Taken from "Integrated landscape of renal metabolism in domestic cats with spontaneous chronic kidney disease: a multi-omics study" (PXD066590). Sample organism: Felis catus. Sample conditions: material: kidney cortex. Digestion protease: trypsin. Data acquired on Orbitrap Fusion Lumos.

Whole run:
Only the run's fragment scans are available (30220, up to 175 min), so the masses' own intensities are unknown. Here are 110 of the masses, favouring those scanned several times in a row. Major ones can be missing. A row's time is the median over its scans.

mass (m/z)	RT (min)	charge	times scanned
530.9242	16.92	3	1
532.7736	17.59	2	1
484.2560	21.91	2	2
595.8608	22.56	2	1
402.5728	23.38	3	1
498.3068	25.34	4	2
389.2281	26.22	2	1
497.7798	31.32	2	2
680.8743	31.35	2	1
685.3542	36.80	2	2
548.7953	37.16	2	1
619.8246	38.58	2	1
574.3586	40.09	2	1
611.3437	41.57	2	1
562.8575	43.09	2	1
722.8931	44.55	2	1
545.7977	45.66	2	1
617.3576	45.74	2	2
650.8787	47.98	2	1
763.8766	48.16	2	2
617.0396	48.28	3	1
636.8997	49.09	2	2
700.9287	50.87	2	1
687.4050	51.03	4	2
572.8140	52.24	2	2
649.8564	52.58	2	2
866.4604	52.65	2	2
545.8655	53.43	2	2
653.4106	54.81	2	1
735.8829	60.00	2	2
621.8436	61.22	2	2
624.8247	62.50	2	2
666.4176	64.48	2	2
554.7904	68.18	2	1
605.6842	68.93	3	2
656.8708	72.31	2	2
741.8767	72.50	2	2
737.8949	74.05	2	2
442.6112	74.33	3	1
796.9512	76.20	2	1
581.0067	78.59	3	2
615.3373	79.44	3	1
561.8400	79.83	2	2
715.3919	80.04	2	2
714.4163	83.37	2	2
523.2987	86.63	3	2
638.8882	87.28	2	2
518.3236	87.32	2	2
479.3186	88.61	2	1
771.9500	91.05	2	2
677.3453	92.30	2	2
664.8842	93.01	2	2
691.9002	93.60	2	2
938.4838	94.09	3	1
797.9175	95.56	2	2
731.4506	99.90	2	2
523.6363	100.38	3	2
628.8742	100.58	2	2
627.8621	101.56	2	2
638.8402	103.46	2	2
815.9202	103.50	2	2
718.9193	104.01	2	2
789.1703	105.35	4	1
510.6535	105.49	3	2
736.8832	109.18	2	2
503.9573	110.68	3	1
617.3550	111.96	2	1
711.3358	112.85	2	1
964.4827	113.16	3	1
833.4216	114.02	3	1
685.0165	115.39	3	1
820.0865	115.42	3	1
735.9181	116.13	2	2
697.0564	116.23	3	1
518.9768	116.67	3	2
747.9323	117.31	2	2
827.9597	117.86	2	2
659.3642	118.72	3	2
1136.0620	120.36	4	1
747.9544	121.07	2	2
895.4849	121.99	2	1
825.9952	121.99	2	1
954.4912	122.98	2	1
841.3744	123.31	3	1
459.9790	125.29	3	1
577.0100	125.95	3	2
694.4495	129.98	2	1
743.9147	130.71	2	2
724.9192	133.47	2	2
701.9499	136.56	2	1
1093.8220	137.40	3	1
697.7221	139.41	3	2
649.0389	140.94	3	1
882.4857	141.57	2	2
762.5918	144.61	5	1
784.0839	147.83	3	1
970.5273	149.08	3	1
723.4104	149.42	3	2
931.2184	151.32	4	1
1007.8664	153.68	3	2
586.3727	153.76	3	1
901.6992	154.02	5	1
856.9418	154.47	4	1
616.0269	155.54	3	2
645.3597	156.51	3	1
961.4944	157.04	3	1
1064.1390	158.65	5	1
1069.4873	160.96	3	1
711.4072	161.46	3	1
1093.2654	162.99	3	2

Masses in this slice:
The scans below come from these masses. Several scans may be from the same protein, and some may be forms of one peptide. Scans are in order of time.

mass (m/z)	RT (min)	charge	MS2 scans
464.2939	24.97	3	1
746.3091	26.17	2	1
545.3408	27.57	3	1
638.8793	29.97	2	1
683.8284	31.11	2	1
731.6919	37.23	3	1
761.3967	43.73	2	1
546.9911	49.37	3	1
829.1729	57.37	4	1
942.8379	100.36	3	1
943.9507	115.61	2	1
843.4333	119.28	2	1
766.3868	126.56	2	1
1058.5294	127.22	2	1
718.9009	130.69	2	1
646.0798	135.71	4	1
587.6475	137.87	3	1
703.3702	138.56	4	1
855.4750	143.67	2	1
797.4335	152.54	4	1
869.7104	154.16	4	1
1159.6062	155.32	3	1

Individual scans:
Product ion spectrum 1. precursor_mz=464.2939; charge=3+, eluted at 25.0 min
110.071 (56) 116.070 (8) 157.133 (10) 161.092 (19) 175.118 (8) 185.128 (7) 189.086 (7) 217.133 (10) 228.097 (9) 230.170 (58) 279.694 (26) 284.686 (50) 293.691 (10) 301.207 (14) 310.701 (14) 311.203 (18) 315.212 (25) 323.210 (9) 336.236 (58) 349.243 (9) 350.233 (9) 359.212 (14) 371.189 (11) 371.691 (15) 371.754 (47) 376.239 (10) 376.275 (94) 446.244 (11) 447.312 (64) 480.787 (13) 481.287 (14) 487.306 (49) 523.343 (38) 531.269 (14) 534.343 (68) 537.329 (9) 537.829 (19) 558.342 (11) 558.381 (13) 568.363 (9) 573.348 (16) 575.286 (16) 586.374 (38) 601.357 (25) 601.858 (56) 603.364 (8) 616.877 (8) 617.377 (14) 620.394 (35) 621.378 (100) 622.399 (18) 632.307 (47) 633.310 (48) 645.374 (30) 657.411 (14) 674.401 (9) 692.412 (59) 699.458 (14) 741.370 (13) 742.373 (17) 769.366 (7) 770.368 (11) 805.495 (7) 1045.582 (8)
Sequence: EK(+229.16)VLASSAK(+229.16)
Posterior probability: 95%
Matched peaks: 230.170 = tag ion, 284.686 = b3-H2O²⁺, 293.691 = b3²⁺, 350.233 = b4²⁺, 376.275 = y1, 447.312 = y2, 487.306 = b2, 534.343 = y3, 558.381 = a3, 568.363 = b3-H2O, 586.374 = b3, 603.364 = y4-H2O, 621.378 = y4, 674.401 = y5-H2O, 692.412 = y5, 699.458 = b4, 805.495 = y6

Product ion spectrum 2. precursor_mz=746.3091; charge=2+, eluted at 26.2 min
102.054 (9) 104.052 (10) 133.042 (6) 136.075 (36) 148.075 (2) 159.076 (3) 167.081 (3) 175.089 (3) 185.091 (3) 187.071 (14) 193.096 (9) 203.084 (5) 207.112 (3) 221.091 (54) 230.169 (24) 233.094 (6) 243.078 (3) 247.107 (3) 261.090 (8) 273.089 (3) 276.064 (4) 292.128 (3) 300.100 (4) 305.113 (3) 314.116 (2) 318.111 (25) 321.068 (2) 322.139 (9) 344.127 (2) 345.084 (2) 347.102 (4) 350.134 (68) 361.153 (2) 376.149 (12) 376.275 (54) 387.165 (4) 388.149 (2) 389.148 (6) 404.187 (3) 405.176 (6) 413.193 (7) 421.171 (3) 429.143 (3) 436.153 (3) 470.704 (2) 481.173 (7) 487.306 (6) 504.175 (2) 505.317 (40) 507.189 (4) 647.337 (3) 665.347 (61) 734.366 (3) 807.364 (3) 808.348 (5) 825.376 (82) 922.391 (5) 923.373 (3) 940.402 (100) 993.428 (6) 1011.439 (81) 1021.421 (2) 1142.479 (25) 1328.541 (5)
Sequence: YGEMADC(+57.02)C(+57.02)EK(+229.16)
Posterior probability: 99%
Matched peaks: 102.054 = Imm-E, 104.052 = Imm-M, 133.042 = Imm-C(cam), 136.075 = Imm-Y, 159.076 = int(GE-CO), 175.089 = int(MA-CO), 187.071 = int(GE), 193.096 = a2, 203.084 = int(MA), 221.091 = b2, 230.169 = tag ion, 233.094 = int(EM-CO), 243.078 = int(EM-H2O), 261.090 = int(EM), 276.064 = int(DC(+57.02)), 300.100 = int(GEM-H2O), 318.111 = int(GEM), 321.068 = int(C(+57.02)C(+57.02)), 322.139 = a3, 347.102 = int(ADC(+57.02)), 350.134 = b3, 376.275 = y1, 389.148 = int(GEMA), 470.704 = y5²⁺, 481.173 = b4, 487.306 = y2-H2O, 505.317 = y2, 647.337 = y3-H2O, 665.347 = y3, 807.364 = y4-H2O, 808.348 = y4-NH3, 825.376 = y4, 922.391 = y5-H2O, 923.373 = y5-NH3, 940.402 = y5, 993.428 = y6-H2O, 1011.439 = y6, 1142.479 = y7, 1328.541 = y9

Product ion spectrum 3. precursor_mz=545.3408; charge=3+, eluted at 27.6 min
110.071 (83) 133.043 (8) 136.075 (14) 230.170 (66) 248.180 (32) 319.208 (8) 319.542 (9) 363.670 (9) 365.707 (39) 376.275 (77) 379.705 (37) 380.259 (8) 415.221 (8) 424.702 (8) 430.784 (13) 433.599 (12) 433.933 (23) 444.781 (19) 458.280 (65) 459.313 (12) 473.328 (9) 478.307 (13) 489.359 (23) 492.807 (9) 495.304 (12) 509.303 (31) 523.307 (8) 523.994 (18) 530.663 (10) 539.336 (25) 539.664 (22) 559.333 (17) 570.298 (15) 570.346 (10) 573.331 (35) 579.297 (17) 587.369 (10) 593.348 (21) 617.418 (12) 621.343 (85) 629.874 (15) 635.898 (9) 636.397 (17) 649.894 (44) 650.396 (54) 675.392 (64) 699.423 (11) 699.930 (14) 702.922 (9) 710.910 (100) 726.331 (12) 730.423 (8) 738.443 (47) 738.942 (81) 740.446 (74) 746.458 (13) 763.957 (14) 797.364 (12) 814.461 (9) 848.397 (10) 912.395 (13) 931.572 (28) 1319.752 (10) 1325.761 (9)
Sequence: (+229.16)-K(+229.16)ATEEQLK(+229.16)
Posterior probability: 98%
Matched peaks: 230.170 = tag ion, 376.275 = y1, 380.259 = b3²⁺, 444.781 = b4²⁺, 489.359 = y2, 509.303 = b5²⁺, 539.336 = p-H2O³⁺, 539.664 = p-NH3³⁺, 573.331 = b6²⁺, 617.418 = y3, 629.874 = b7²⁺, 746.458 = y4

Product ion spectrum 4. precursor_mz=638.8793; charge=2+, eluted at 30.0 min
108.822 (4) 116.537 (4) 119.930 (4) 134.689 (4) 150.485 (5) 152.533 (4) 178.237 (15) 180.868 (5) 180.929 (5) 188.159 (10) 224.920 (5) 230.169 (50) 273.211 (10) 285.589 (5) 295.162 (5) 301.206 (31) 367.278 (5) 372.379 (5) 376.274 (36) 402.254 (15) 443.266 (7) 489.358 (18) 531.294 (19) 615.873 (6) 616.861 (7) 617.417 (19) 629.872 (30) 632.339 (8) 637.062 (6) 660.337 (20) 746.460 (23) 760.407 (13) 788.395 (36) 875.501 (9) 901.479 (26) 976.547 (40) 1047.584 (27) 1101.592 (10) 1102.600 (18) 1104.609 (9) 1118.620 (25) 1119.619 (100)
Relative to scan 3, the neutral mass is about 357.26 Da lighter. Shared peaks include scan 3's y1, y2, y3 and y4.
Sequence: (+229.16)-ATEEQLK(+229.16)
Posterior probability: 99%
Matched peaks: 230.169 = tag ion, 273.211 = a1, 301.206 = b1, 376.274 = y1, 402.254 = b2, 489.358 = y2, 531.294 = b3, 617.417 = y3, 629.872 = p-H2O²⁺, 632.339 = a4, 660.337 = b4, 746.460 = y4, 788.395 = b5, 875.501 = y5, 901.479 = b6, 976.547 = y6

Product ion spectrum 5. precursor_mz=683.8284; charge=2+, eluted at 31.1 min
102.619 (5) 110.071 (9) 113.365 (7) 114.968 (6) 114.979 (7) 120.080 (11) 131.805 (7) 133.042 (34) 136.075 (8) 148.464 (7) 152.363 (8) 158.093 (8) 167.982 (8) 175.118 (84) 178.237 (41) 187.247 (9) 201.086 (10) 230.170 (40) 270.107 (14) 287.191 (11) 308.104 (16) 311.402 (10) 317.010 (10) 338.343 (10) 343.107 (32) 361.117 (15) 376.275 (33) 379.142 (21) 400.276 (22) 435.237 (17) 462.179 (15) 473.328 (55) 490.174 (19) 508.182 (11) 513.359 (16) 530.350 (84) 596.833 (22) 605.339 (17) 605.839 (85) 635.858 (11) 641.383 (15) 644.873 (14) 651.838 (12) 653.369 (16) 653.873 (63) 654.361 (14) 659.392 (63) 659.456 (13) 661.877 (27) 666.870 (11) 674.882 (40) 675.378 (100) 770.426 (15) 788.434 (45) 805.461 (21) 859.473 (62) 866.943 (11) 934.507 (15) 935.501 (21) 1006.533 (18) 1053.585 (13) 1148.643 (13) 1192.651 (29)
Sequence: EAC(+57.02)FAEEGPK(+229.16)
Posterior probability: 99%
Matched peaks: 120.080 = Imm-F, 133.042 = Imm-C(cam), 201.086 = b2, 230.170 = tag ion, 343.107 = b3-H2O, 361.117 = b3, 376.275 = y1, 379.142 = int(AC(+57.02)F), 473.328 = y2, 490.174 = b4-H2O, 508.182 = b4, 530.350 = y3, 641.383 = y4-H2O, 659.392 = y4, 770.426 = y5-H2O, 788.434 = y5, 859.473 = y6, 1006.533 = y7

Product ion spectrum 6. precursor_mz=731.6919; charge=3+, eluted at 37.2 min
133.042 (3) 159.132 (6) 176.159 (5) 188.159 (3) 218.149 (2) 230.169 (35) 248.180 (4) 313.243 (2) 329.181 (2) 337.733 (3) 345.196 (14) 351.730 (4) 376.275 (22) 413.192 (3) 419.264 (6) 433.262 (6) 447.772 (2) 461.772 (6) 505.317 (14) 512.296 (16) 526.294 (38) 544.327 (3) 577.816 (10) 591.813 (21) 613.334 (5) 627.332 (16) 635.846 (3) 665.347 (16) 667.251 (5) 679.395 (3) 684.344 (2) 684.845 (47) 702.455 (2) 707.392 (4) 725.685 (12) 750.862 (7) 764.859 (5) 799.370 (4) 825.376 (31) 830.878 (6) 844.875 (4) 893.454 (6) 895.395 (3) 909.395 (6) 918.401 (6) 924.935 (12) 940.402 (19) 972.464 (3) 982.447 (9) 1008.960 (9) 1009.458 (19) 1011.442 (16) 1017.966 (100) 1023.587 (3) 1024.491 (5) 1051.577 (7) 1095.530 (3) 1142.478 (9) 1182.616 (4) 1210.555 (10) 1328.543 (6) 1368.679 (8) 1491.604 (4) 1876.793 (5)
Relative to scan 2, the neutral mass is about 701.45 Da heavier. Recurring here: scan 2's y1, y2, y3, y4, y5, y6, y7 and y9. Shifted by that mass: scan 2's b3 to 1051.577 (b5 here), b4 to 1182.616 (b6 here).
Sequence: (+229.16)-DK(+229.16)YGEMADC(+57.02)C(+57.02)EK(+229.16)
Posterior probability: 99%
Matched peaks: 133.042 = Imm-C(cam), 230.169 = tag ion, 345.196 = b1, 351.730 = b2²⁺, 376.275 = y1, 413.192 = y4²⁺, 433.262 = b3²⁺, 461.772 = b4²⁺, 505.317 = y2, 526.294 = b5²⁺, 591.813 = b6²⁺, 627.332 = b7²⁺, 665.347 = y3, 684.845 = b8²⁺, 702.455 = b2, 707.392 = int(K(+229.16)YGE), 725.685 = p-H2O³⁺, 764.859 = b9²⁺, 825.376 = y4, 844.875 = b10²⁺, 909.395 = b11²⁺, 924.935 = y11²⁺, 940.402 = y5, 1011.442 = y6, 1023.587 = a5, 1051.577 = b5, 1142.478 = y7, 1182.616 = b6, 1328.543 = y9, 1368.679 = b8, 1491.604 = y10

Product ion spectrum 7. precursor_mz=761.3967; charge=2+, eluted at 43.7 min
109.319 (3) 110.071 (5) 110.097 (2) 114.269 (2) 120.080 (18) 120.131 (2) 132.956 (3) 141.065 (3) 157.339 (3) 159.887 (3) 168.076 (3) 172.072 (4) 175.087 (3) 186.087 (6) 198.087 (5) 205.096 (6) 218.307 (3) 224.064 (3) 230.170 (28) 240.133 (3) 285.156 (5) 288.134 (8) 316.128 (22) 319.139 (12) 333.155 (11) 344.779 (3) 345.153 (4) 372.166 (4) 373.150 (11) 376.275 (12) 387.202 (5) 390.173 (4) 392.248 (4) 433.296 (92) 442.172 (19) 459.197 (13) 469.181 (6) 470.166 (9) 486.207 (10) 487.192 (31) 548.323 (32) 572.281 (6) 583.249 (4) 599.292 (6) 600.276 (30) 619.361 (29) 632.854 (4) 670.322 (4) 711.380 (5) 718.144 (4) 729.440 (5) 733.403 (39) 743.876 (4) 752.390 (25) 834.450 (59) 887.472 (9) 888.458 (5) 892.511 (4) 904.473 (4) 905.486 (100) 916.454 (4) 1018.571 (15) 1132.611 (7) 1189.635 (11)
Sequence: QGFGNIATNADGK(+229.16)
Posterior probability: 99%
Matched peaks: 120.080 = Imm-F, 168.076 = b2-H2O, 172.072 = int(GN), 186.087 = b2, 205.096 = int(GF), 230.170 = tag ion, 285.156 = int(GNI), 316.128 = b3-NH3, 319.139 = int(FGN), 333.155 = b3, 372.166 = b4-H2O, 373.150 = b4-NH3, 376.275 = y1, 390.173 = b4, 433.296 = y2, 486.207 = b5-H2O, 487.192 = b5-NH3, 548.323 = y3, 599.292 = b6-H2O, 600.276 = b6-NH3, 619.361 = y4, 670.322 = b7-H2O, 733.403 = y5, 752.390 = p-H2O²⁺, 834.450 = y6, 887.472 = y7-H2O, 888.458 = y7-NH3, 905.486 = y7, 1018.571 = y8, 1132.611 = y9, 1189.635 = y10

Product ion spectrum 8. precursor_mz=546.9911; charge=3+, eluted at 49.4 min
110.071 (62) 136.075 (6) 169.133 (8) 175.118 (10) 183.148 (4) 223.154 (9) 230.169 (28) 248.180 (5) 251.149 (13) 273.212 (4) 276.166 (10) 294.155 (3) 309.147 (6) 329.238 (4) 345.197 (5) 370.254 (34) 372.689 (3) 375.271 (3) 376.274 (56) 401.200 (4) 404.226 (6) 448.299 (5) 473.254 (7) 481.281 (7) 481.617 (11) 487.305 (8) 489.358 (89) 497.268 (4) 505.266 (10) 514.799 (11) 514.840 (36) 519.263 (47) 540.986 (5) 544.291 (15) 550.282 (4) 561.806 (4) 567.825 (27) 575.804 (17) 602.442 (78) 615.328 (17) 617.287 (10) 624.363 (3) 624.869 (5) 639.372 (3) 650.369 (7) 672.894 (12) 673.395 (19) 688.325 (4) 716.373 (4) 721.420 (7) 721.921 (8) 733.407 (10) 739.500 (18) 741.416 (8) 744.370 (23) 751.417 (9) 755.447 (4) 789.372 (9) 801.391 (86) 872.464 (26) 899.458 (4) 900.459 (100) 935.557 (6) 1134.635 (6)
Sequence: (+229.16)-DQAAEGVHLIK(+229.16)
Posterior probability: 99%
Matched peaks: 110.071 = Imm-H, 223.154 = int(HL-CO), 230.169 = tag ion, 251.149 = int(HL), 294.155 = int(GVH), 345.197 = b1, 370.254 = y4²⁺, 376.274 = y1, 448.299 = y6²⁺, 473.254 = b2, 489.358 = y2, 519.263 = b8²⁺, 540.986 = p-H2O³⁺, 544.291 = b3, 575.804 = b9²⁺, 602.442 = y3, 615.328 = b4, 639.372 = y10-NH3²⁺, 716.373 = a5, 739.500 = y4, 744.370 = b5, 801.391 = b6, 872.464 = a7, 900.459 = b7

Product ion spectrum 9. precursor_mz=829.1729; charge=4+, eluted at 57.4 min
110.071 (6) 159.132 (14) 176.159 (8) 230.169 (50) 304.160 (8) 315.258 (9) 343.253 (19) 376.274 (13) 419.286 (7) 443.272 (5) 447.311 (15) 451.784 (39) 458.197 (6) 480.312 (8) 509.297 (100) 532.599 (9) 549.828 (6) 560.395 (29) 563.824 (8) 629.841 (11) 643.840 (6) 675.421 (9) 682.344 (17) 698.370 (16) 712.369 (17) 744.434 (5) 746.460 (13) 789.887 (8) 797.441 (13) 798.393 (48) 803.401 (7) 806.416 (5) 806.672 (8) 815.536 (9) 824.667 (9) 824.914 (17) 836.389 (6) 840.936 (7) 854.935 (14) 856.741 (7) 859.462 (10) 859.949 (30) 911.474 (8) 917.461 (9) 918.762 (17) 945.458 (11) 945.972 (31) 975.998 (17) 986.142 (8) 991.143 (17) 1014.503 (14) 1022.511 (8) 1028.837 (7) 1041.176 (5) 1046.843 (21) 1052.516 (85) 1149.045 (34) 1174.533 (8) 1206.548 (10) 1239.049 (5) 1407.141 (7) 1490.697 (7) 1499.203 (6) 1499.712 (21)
Sequence: (+229.16)-IHK(+229.16)EC(+57.02)C(+57.02)HGDLLEC(+57.02)ADDRADLAK(+229.16)
Posterior probability: 99%
Matched peaks: 110.071 = Imm-H, 230.169 = tag ion, 315.258 = a1, 343.253 = b1, 376.274 = y1, 419.286 = b3²⁺, 443.272 = y6-NH3²⁺, 447.311 = y2, 451.784 = y6²⁺, 458.197 = int(ADDR), 480.312 = b2, 509.297 = y7²⁺, 532.599 = b9³⁺, 560.395 = y3, 563.824 = b5²⁺, 643.840 = b6²⁺, 675.421 = y4, 682.344 = y10²⁺, 712.369 = b7²⁺, 746.460 = y5, 798.393 = b9²⁺, 803.401 = y12²⁺, 824.667 = p-H2O⁴⁺, 824.914 = p-NH3⁴⁺, 854.935 = b10²⁺, 856.741 = b17³⁺, 859.949 = y13²⁺, 911.474 = b11²⁺, 917.461 = y14²⁺, 918.762 = b19³⁺, 945.458 = y20³⁺, 945.972 = y15²⁺, 975.998 = b12²⁺, 991.143 = y21³⁺, 1014.503 = y16²⁺, 1149.045 = b15²⁺, 1174.533 = y18²⁺, 1206.548 = b16²⁺, 1239.049 = y19²⁺

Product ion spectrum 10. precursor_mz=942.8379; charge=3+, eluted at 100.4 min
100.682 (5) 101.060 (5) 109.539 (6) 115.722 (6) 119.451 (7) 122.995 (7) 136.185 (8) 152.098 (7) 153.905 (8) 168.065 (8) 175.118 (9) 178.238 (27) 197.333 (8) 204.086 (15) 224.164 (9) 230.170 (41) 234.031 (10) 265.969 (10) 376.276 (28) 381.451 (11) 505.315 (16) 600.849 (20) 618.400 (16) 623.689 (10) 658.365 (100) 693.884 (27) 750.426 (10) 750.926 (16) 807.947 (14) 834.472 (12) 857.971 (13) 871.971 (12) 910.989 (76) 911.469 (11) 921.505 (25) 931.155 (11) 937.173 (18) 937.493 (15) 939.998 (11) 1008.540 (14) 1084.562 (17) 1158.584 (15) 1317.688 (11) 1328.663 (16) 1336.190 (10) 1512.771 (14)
Sequence: (+229.16)-QIK(+229.16)ENEN(+0.98)AINEYSSELEK(+229.16)
Posterior probability: 90%
Not ruled out: (+229.16)-QIK(+229.16)EN(+0.98)ENAINEYSSELEK(+229.16) (5%)
The doubt is over which residue is modified.
Matched peaks, taking the likeliest candidate: 230.170 = tag ion, 376.276 = y1, 505.315 = y2, 600.849 = b6²⁺, 618.400 = y3, 658.365 = b7²⁺, 693.884 = b8²⁺, 750.426 = b9²⁺, 750.926 = b9²⁺ M+1, 834.472 = y5, 871.971 = b11²⁺, 921.505 = y6, 937.173 = p-NH3³⁺, 1084.562 = y7

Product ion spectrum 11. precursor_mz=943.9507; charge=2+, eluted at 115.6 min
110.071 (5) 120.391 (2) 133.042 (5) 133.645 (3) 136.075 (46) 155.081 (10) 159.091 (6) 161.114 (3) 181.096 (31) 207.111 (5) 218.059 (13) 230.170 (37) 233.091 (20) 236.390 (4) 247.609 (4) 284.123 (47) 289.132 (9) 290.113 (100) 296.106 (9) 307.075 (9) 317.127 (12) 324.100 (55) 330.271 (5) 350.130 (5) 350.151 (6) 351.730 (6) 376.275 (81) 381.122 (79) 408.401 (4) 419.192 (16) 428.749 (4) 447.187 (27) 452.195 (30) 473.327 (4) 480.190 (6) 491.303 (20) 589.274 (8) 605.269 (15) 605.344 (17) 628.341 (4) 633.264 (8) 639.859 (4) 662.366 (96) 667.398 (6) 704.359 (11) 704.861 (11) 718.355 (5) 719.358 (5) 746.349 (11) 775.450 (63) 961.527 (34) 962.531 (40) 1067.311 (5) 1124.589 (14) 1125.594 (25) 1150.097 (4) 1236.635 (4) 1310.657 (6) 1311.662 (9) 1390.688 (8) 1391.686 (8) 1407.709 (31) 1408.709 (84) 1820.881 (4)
Sequence: YC(+57.02)GVPGEYWLGNDK(+229.16)
Posterior probability: 99%
Matched peaks: 133.042 = Imm-C(cam), 136.075 = Imm-Y, 155.081 = int(PG), 159.091 = Imm-W, 218.059 = int(C(+57.02)G), 230.170 = tag ion, 284.123 = int(PGE), 296.106 = a2, 317.127 = int(C(+57.02)GV), 324.100 = b2, 350.151 = int(YW), 376.275 = y1, 381.122 = b3, 447.187 = int(PGEY), 452.195 = a4, 480.190 = b4, 491.303 = y2, 605.344 = y3, 633.264 = int(PGEYW), 662.366 = y4, 704.359 = y10²⁺, 704.861 = y10²⁺ M+1, 746.349 = int(PGEYWL), 775.450 = y5, 961.527 = y6, 962.531 = y6 M+1, 1124.589 = y7, 1310.657 = y9, 1311.662 = y9 M+1, 1390.688 = y10-NH3, 1391.686 = y10-NH3 M+1, 1407.709 = y10

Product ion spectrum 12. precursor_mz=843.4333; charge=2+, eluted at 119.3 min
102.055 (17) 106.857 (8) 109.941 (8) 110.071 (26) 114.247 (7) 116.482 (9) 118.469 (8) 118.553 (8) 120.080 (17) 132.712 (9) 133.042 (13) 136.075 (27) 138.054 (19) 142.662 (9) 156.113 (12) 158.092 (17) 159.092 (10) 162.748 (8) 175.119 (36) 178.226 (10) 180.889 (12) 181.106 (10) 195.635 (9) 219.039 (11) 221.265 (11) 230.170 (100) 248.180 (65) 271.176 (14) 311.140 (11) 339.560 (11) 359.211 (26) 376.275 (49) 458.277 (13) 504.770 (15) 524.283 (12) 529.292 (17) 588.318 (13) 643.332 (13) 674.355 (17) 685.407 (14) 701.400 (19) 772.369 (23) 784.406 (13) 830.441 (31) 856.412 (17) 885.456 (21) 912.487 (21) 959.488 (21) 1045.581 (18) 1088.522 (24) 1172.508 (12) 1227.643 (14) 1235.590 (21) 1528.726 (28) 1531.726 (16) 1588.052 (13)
Sequence: (+229.16)-ETQLEEEFYLR
Posterior probability: 99%
Matched peaks: 102.055 = Imm-E, 120.080 = Imm-F, 136.075 = Imm-Y, 158.092 = y1-NH3, 175.119 = y1, 230.170 = tag ion, 271.176 = y2-NH3, 359.211 = b1, 588.318 = b3, 701.400 = b4, 830.441 = b5, 856.412 = y6, 959.488 = b6, 1088.522 = b7, 1235.590 = b8

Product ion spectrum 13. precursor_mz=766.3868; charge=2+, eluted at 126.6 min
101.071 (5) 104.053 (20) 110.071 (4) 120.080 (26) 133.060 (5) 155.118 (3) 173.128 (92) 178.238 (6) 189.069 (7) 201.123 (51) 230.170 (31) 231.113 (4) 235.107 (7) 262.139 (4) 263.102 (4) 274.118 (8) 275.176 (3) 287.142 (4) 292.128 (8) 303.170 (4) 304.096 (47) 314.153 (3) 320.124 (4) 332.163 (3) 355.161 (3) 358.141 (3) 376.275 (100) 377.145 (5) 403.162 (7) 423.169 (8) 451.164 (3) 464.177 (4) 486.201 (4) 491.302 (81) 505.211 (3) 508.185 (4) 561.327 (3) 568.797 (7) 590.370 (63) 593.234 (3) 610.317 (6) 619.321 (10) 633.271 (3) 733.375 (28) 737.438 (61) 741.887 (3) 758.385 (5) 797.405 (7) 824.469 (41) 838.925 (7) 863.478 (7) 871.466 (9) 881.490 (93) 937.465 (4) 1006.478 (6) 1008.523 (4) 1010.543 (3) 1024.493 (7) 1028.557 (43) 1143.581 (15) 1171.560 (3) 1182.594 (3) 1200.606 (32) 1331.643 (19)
Sequence: TVMGDFGSFVDK(+229.16)
Posterior probability: 99%
Matched peaks: 104.053 = Imm-M, 120.080 = Imm-F, 173.128 = a2, 189.069 = int(MG), 201.123 = b2, 230.170 = tag ion, 231.113 = int(VM), 235.107 = int(SF), 263.102 = int(DF), 274.118 = int(FGS-H2O), 292.128 = int(FGS), 304.096 = int(MGD), 314.153 = b3-H2O, 320.124 = int(GDF), 332.163 = b3, 376.275 = y1, 377.145 = int(GDFG), 403.162 = int(VMGD), 451.164 = int(MGDF), 486.201 = b5-H2O, 491.302 = y2, 590.370 = y3, 633.271 = b6-H2O, 737.438 = y4, 824.469 = y5, 863.478 = y6-H2O, 881.490 = y6, 1010.543 = y7-H2O, 1028.557 = y7, 1143.581 = y8, 1182.594 = y9-H2O, 1200.606 = y9, 1331.643 = y10

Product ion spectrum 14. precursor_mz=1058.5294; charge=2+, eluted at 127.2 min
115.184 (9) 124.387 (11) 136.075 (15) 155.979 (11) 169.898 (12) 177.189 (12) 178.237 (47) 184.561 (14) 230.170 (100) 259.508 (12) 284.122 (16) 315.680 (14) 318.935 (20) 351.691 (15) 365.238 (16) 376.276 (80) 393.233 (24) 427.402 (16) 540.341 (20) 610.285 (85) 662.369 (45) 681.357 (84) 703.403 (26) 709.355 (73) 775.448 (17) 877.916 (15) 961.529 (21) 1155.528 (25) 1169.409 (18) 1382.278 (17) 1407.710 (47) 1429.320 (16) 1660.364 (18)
Against scan 11, the neutral mass is about 229.16 Da heavier. The peaks in common include that scan's y1, y4, y5, y6 and y10. Moved by the same mass: that scan's b3 to 610.285, b4 to 709.355.
Sequence: (+229.16)-YC(+57.02)GVPGEYWLGNDK(+229.16)
Posterior probability: 99%
Matched peaks: 136.075 = Imm-Y, 230.170 = tag ion, 284.122 = int(PGE), 365.238 = a1, 376.276 = y1, 393.233 = b1, 610.285 = b3, 662.369 = y4, 681.357 = a4, 709.355 = b4, 775.448 = y5, 961.529 = y6, 1155.528 = b8, 1407.710 = y10

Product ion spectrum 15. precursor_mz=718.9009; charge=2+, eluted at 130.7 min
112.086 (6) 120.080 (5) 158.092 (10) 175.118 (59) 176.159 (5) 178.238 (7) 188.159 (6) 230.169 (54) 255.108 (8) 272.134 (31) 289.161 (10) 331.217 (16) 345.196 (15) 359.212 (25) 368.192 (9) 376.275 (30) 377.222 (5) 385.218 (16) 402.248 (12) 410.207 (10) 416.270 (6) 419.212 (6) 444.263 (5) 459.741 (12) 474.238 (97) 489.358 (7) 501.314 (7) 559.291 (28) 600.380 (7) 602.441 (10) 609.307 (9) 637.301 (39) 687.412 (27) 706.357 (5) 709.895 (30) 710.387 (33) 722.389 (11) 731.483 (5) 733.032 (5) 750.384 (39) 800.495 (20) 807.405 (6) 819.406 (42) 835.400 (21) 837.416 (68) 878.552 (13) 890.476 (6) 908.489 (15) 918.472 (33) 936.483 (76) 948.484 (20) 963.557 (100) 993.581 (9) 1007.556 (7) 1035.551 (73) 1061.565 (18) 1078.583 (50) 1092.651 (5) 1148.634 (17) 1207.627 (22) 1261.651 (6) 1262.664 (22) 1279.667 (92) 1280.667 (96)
Sequence: (+229.16)-EDYLSVVLNR
Posterior probability: 99%
Matched peaks: 112.086 = Imm-R-NH3, 158.092 = y1-NH3, 175.118 = y1, 230.169 = tag ion, 272.134 = y2-NH3, 289.161 = y2, 331.217 = a1, 359.212 = b1, 385.218 = y3-NH3, 402.248 = y3, 474.238 = b2, 501.314 = y4, 600.380 = y5, 609.307 = a3, 637.301 = b3, 687.412 = y6, 709.895 = p-H2O²⁺, 710.387 = p-NH3²⁺, 722.389 = a4, 750.384 = b4, 800.495 = y7, 819.406 = b5-H2O, 837.416 = b5, 908.489 = a6, 918.472 = b6-H2O, 936.483 = b6, 963.557 = y8, 1007.556 = a7, 1035.551 = b7, 1061.565 = y9-NH3, 1078.583 = y9, 1148.634 = b8

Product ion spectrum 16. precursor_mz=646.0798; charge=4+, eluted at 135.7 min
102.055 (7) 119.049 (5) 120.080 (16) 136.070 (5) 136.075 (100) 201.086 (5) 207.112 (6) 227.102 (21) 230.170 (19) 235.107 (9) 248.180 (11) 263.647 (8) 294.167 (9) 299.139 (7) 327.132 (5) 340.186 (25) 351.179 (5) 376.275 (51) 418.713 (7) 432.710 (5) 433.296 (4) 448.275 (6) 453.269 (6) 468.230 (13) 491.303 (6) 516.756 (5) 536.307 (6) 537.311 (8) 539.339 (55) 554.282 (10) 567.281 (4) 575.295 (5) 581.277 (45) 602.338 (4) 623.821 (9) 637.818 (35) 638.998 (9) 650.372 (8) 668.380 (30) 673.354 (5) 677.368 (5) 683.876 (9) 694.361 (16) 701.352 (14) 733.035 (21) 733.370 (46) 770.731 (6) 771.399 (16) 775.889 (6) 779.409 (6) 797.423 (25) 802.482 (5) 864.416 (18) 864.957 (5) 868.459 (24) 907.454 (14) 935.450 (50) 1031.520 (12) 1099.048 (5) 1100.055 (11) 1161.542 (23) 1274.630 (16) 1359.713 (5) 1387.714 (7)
Sequence: RHPYFYAPELLYYAEEYK(+229.16)
Posterior probability: 99%
Matched peaks: 102.055 = Imm-E, 120.080 = Imm-F, 136.075 = Imm-Y, 201.086 = int(AE), 207.112 = int(YA-CO), 227.102 = int(PE), 230.170 = tag ion, 235.107 = int(YA), 294.167 = b2, 299.139 = int(YY-CO), 327.132 = int(YY), 340.186 = int(PEL), 351.179 = b5²⁺, 376.275 = y1, 432.710 = b6²⁺, 453.269 = int(PELL), 468.230 = b7²⁺, 516.756 = b8²⁺, 539.339 = y2, 554.282 = b4, 581.277 = b9²⁺, 637.818 = b10²⁺, 650.372 = y3-H2O, 668.380 = y3, 673.354 = a5, 694.361 = b11²⁺, 701.352 = b5, 775.889 = b12²⁺, 779.409 = y4-H2O, 797.423 = y4, 864.416 = b6, 868.459 = y5, 907.454 = a7, 935.450 = b7, 1031.520 = y6, 1161.542 = b9, 1274.630 = b10, 1359.713 = a11, 1387.714 = b11

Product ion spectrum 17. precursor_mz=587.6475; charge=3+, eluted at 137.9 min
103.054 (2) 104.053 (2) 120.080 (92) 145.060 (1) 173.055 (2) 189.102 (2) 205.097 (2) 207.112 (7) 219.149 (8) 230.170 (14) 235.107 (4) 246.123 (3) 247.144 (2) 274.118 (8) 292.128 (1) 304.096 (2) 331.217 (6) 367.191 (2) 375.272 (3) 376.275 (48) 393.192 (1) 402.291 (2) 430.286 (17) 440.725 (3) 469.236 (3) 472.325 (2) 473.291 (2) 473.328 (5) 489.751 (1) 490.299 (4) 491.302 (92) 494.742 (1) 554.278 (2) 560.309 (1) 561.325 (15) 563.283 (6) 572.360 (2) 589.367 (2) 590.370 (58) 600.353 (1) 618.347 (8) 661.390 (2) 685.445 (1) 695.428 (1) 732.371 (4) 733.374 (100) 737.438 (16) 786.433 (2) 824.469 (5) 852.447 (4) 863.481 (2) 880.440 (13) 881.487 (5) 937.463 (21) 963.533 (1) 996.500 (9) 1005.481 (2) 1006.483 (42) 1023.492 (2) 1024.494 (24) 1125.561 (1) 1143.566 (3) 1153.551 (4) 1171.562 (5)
Relative to scan 13, the neutral mass is about 229.16 Da heavier. The peaks in common include that scan's y1, y2, y3, y4, y5 and y6. Shifted by that mass: scan 13's b2 to 430.286, b3 to 561.325.
Sequence: (+229.16)-TVMGDFGSFVDK(+229.16)
Posterior probability: 99%
Matched peaks: 104.053 = Imm-M, 120.080 = Imm-F, 145.060 = int(GS), 173.055 = int(GD), 205.097 = int(FG), 207.112 = int(SF-CO), 219.149 = int(FV-CO), 230.170 = tag ion, 235.107 = int(SF), 247.144 = int(FV), 274.118 = int(FGS-H2O), 292.128 = int(FGS), 304.096 = int(MGD), 331.217 = b1, 376.275 = y1, 402.291 = a2, 430.286 = b2, 473.291 = y2-H2O, 491.302 = y2, 561.325 = b3, 572.360 = y3-H2O, 590.370 = y3, 618.347 = b4, 733.374 = b5, 737.438 = y4, 824.469 = y5, 852.447 = a6, 863.481 = y6-H2O, 880.440 = b6, 881.487 = y6, 937.463 = b7, 996.500 = a8, 1006.483 = b8-H2O, 1024.494 = b8, 1143.566 = a9, 1153.551 = b9-H2O, 1171.562 = b9

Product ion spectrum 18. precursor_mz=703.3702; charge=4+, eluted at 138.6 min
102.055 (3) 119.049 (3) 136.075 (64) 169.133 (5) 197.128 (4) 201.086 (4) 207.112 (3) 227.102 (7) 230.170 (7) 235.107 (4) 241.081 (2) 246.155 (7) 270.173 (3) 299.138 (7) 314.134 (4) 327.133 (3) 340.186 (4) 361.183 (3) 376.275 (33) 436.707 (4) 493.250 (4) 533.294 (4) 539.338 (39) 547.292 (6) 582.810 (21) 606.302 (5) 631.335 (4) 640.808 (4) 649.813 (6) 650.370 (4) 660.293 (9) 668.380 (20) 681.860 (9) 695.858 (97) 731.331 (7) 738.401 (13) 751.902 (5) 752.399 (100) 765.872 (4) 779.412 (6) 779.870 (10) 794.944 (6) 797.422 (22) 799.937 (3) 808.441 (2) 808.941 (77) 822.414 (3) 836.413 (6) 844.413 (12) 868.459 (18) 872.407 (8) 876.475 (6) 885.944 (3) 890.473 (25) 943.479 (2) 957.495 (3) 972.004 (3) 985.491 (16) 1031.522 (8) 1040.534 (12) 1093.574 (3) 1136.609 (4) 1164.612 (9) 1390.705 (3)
Compared with scan 16, this peptide measures about 229.16 Da heavier. Recurring here: that scan's y1, y2, y3, y4, y5 and y6. Moved by the same mass, divided by the ion's charge: that scan's b6 to 1093.574, b6²⁺ to 547.292, b7 to 1164.612, b7²⁺ to 582.810, b8²⁺ to 631.335.
Sequence: (+229.16)-RHPYFYAPELLYYAEEYK(+229.16)
Posterior probability: 99%
Matched peaks: 102.055 = Imm-E, 136.075 = Imm-Y, 201.086 = int(AE), 207.112 = int(YA-CO), 227.102 = int(PE), 230.170 = tag ion, 235.107 = int(YA), 270.173 = y2²⁺, 299.138 = int(YY-CO), 327.133 = int(YY), 340.186 = int(PEL), 376.275 = y1, 539.338 = y2, 547.292 = b6²⁺, 582.810 = b7²⁺, 631.335 = b8²⁺, 650.370 = y3-H2O, 668.380 = y3, 695.858 = b9²⁺, 752.399 = b10²⁺, 779.412 = y4-H2O, 797.422 = y4, 799.937 = b11-H2O²⁺, 808.941 = b11²⁺, 868.459 = y5, 890.473 = b12²⁺, 972.004 = b13²⁺, 1031.522 = y6, 1093.574 = b6, 1164.612 = b7, 1390.705 = b9

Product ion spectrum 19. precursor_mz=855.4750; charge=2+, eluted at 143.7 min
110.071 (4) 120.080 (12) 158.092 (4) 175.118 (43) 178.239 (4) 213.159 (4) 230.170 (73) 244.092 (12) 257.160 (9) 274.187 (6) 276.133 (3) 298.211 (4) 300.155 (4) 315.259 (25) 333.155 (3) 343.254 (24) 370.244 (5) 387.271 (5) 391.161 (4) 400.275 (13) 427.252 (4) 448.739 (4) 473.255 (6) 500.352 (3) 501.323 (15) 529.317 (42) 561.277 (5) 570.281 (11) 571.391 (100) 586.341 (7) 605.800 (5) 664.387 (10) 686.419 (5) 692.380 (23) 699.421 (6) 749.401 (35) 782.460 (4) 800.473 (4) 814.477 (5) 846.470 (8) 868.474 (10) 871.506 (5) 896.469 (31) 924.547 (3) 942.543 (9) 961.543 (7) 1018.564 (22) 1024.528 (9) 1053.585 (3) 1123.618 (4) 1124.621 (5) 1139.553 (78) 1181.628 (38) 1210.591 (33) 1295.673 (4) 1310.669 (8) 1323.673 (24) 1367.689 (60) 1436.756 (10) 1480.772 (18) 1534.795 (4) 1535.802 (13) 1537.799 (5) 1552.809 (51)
Sequence: (+229.16)-LGEYGFQN(+0.98)ALLVR
Posterior probability: 50%
Not ruled out: (+229.16)-LGEYGFQN(+0.98)ALIVR (50%)
I/L variants: identical fragment masses.
Matched peaks, taking the likeliest candidate: 120.080 = Imm-F, 158.092 = y1-NH3, 175.118 = y1, 213.159 = int(LV), 230.170 = tag ion, 244.092 = int(QN(+0.98)), 257.160 = y2-NH3, 274.187 = y2, 276.133 = int(FQ), 298.211 = int(ALL), 300.155 = int(N(+0.98)AL), 315.259 = a1, 333.155 = int(GFQ), 343.254 = b1, 370.244 = y3-NH3, 387.271 = y3, 391.161 = int(FQN(+0.98)), 400.275 = b2, 500.352 = y4, 501.323 = a3, 529.317 = b3, 571.391 = y5, 664.387 = a4, 686.419 = y6, 692.380 = b4, 749.401 = b5, 814.477 = y7, 846.470 = p-H2O²⁺, 868.474 = a6, 896.469 = b6, 961.543 = y8, 1018.564 = y9, 1024.528 = b7, 1139.553 = b8, 1181.628 = y10, 1210.591 = b9, 1295.673 = a10, 1310.669 = y11, 1323.673 = b10, 1367.689 = y12, 1436.756 = b11

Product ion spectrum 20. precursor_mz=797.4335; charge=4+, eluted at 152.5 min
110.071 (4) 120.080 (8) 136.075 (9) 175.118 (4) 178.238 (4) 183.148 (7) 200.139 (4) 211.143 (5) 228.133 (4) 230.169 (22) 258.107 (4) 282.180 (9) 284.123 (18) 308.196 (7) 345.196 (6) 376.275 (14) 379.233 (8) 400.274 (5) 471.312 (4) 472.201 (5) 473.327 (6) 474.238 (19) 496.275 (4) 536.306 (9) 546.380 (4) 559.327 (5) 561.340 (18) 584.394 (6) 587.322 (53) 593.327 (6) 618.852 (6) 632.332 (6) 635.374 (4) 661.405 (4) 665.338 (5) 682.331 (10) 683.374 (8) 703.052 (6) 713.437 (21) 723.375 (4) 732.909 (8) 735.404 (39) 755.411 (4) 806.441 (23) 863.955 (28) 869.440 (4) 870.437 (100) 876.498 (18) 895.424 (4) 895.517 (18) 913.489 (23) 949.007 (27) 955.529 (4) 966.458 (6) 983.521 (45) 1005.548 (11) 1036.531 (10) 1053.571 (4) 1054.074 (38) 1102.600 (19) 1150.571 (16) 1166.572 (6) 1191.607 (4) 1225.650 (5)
Sequence: (+229.16)-DELPADLPPLAVDFVEDK(+229.16)EVC(+57.02)K(+229.16)
Posterior probability: 99%
Matched peaks: 120.080 = Imm-F, 183.148 = int(LP-CO), 211.143 = int(LP), 230.169 = tag ion, 282.180 = int(LPA), 284.123 = int(PAD), 308.196 = int(LPP), 345.196 = b1, 376.275 = y1, 379.233 = int(PPLA), 474.238 = b2, 496.275 = int(PLAVD), 536.306 = y2, 559.327 = a3, 561.340 = y5²⁺, 587.322 = b3, 593.327 = int(PPLAVD), 618.852 = y6²⁺, 635.374 = y3, 683.374 = y7²⁺, 703.052 = y14³⁺, 732.909 = y8²⁺, 735.404 = y15³⁺, 755.411 = b5, 806.441 = y9²⁺, 863.955 = y10²⁺, 870.437 = b6, 913.489 = y11²⁺, 949.007 = y12²⁺, 955.529 = a7, 983.521 = b7, 1005.548 = y13²⁺, 1054.074 = y14²⁺, 1102.600 = y15²⁺

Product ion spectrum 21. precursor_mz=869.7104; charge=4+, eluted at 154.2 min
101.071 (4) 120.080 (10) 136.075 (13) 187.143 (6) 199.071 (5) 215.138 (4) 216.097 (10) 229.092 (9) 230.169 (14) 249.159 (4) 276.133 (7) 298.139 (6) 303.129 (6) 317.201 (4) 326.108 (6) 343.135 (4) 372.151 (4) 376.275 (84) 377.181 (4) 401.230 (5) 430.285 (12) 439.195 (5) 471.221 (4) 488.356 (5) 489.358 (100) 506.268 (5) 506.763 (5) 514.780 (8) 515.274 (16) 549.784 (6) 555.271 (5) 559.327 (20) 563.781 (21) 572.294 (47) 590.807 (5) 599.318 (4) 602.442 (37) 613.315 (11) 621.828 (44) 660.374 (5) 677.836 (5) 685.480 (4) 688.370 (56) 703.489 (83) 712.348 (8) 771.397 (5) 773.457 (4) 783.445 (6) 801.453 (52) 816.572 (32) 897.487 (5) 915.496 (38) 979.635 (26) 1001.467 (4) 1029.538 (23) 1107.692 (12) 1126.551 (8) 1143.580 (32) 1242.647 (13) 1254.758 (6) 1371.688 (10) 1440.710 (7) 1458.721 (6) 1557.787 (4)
Sequence: (+229.16)-SIEELNNNVESVSQSSSSTFQYITLLK(+229.16)
Posterior probability: 99%
Matched peaks: 101.071 = Imm-Q, 120.080 = Imm-F, 136.075 = Imm-Y, 187.143 = int(IT-CO), 215.138 = int(IT), 216.097 = int(SQ), 229.092 = int(NN), 230.169 = tag ion, 276.133 = int(FQ), 303.129 = int(SQS), 317.201 = b1, 343.135 = int(NNN), 376.275 = y1, 377.181 = int(TFQ), 430.285 = b2, 439.195 = int(FQY), 471.221 = int(ELNN), 489.358 = y2, 559.327 = b3, 602.442 = y3, 660.374 = a4, 685.480 = y4-H2O, 688.370 = b4, 703.489 = y4, 773.457 = a5, 783.445 = b5-H2O, 801.453 = b5, 816.572 = y5, 897.487 = b6-H2O, 915.496 = b6, 979.635 = y6, 1029.538 = b7, 1107.692 = y7, 1126.551 = b8-NH3, 1143.580 = b8, 1242.647 = b9, 1254.758 = y8, 1371.688 = b10, 1440.710 = b11-H2O, 1458.721 = b11, 1557.787 = b12

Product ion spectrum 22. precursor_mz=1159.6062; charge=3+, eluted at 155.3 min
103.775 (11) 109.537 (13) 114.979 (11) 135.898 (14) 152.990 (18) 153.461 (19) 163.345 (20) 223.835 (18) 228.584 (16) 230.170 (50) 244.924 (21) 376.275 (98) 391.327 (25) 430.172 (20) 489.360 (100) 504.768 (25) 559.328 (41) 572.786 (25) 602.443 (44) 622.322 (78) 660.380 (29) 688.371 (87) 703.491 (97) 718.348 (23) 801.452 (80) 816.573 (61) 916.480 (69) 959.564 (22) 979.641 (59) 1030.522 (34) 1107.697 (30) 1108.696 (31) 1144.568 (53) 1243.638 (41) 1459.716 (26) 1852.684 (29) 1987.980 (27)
Against scan 21, this peptide measures about 0.98 Da heavier. The peaks in common include scan 21's b5, y1, y2, y3, y4, y5, y6 and y7. Moved by the same mass: scan 21's b6 to 916.480, b7 to 1030.522, b8 to 1144.568, b9 to 1243.638, b11 to 1459.716.
Sequence: (+229.16)-SIEELN(+0.98)NNVESVSQSSSSTFQYITLLK(+229.16)
Posterior probability: 98%
Matched peaks: 230.170 = tag ion, 376.275 = y1, 489.360 = y2, 559.328 = b3, 602.443 = y3, 660.380 = a4, 688.371 = b4, 703.491 = y4, 801.452 = b5, 816.573 = y5, 916.480 = b6, 979.641 = y6, 1030.522 = b7, 1107.697 = y7, 1108.696 = y7 M+1, 1144.568 = b8, 1243.638 = b9, 1459.716 = b11

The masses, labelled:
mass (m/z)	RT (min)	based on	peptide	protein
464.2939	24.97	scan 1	EK(+229.16)VLASSAK(+229.16)	ALB
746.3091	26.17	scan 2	YGEMADC(+57.02)C(+57.02)EK(+229.16)	ALB
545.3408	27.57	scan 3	(+229.16)-K(+229.16)ATEEQLK(+229.16)	ALB
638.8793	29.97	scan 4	(+229.16)-ATEEQLK(+229.16)	ALB
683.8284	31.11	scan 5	EAC(+57.02)FAEEGPK(+229.16)	ALB
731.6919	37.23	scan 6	(+229.16)-DK(+229.16)YGEMADC(+57.02)C(+57.02)EK(+229.16)	ALB
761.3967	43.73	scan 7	QGFGNIATNADGK(+229.16)	FGB
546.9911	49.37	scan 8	(+229.16)-DQAAEGVHLIK(+229.16)	MRPS22
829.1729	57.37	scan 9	(+229.16)-IHK(+229.16)EC(+57.02)C(+57.02)HGDLLEC(+57.02)ADDRADLAK(+229.16)	ALB
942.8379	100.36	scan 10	(+229.16)-QIK(+229.16)ENEN(+0.98)AINEYSSELEK(+229.16) (site uncertain)	FGB
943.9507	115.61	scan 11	YC(+57.02)GVPGEYWLGNDK(+229.16)	FGB
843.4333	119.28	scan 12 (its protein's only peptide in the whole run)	(+229.16)-ETQLEEEFYLR	TCF25 (rests on one peptide)
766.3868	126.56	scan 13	TVMGDFGSFVDK(+229.16)	ALB
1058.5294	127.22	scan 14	(+229.16)-YC(+57.02)GVPGEYWLGNDK(+229.16)	FGB
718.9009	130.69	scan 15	(+229.16)-EDYLSVVLNR	ALB
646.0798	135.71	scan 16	RHPYFYAPELLYYAEEYK(+229.16)	ALB
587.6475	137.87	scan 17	(+229.16)-TVMGDFGSFVDK(+229.16)	ALB
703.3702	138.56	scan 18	(+229.16)-RHPYFYAPELLYYAEEYK(+229.16)	ALB
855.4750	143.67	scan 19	(+229.16)-LGEYGFQN(+0.98)ALLVR (I or L uncertain)	ALB
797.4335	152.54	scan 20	(+229.16)-DELPADLPPLAVDFVEDK(+229.16)EVC(+57.02)K(+229.16)	ALB
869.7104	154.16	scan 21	(+229.16)-SIEELNNNVESVSQSSSSTFQYITLLK(+229.16)	FGB
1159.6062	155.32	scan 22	(+229.16)-SIEELN(+0.98)NNVESVSQSSSSTFQYITLLK(+229.16)	FGB

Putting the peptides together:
- Scans 1, 2, 3, 4, 5, 6, 9, 13, 15, 16, 17, 18, 19 and 20: 12 peptides of Albumin (ALB, P49064). These scans cover residues 106-117, 169-186, 211-219, 265-286, 320-341, 422-434, 474-483, 562-581 and 589-598 of its 608 residues.
- Scans 7, 10, 11, 14, 21 and 22: 4 peptides of Fibrinogen beta chain (FGB, A0ABI7Z0Z5). These scans cover residues 166-192, 201-218, 341-353 and 355-368 of its 531 residues.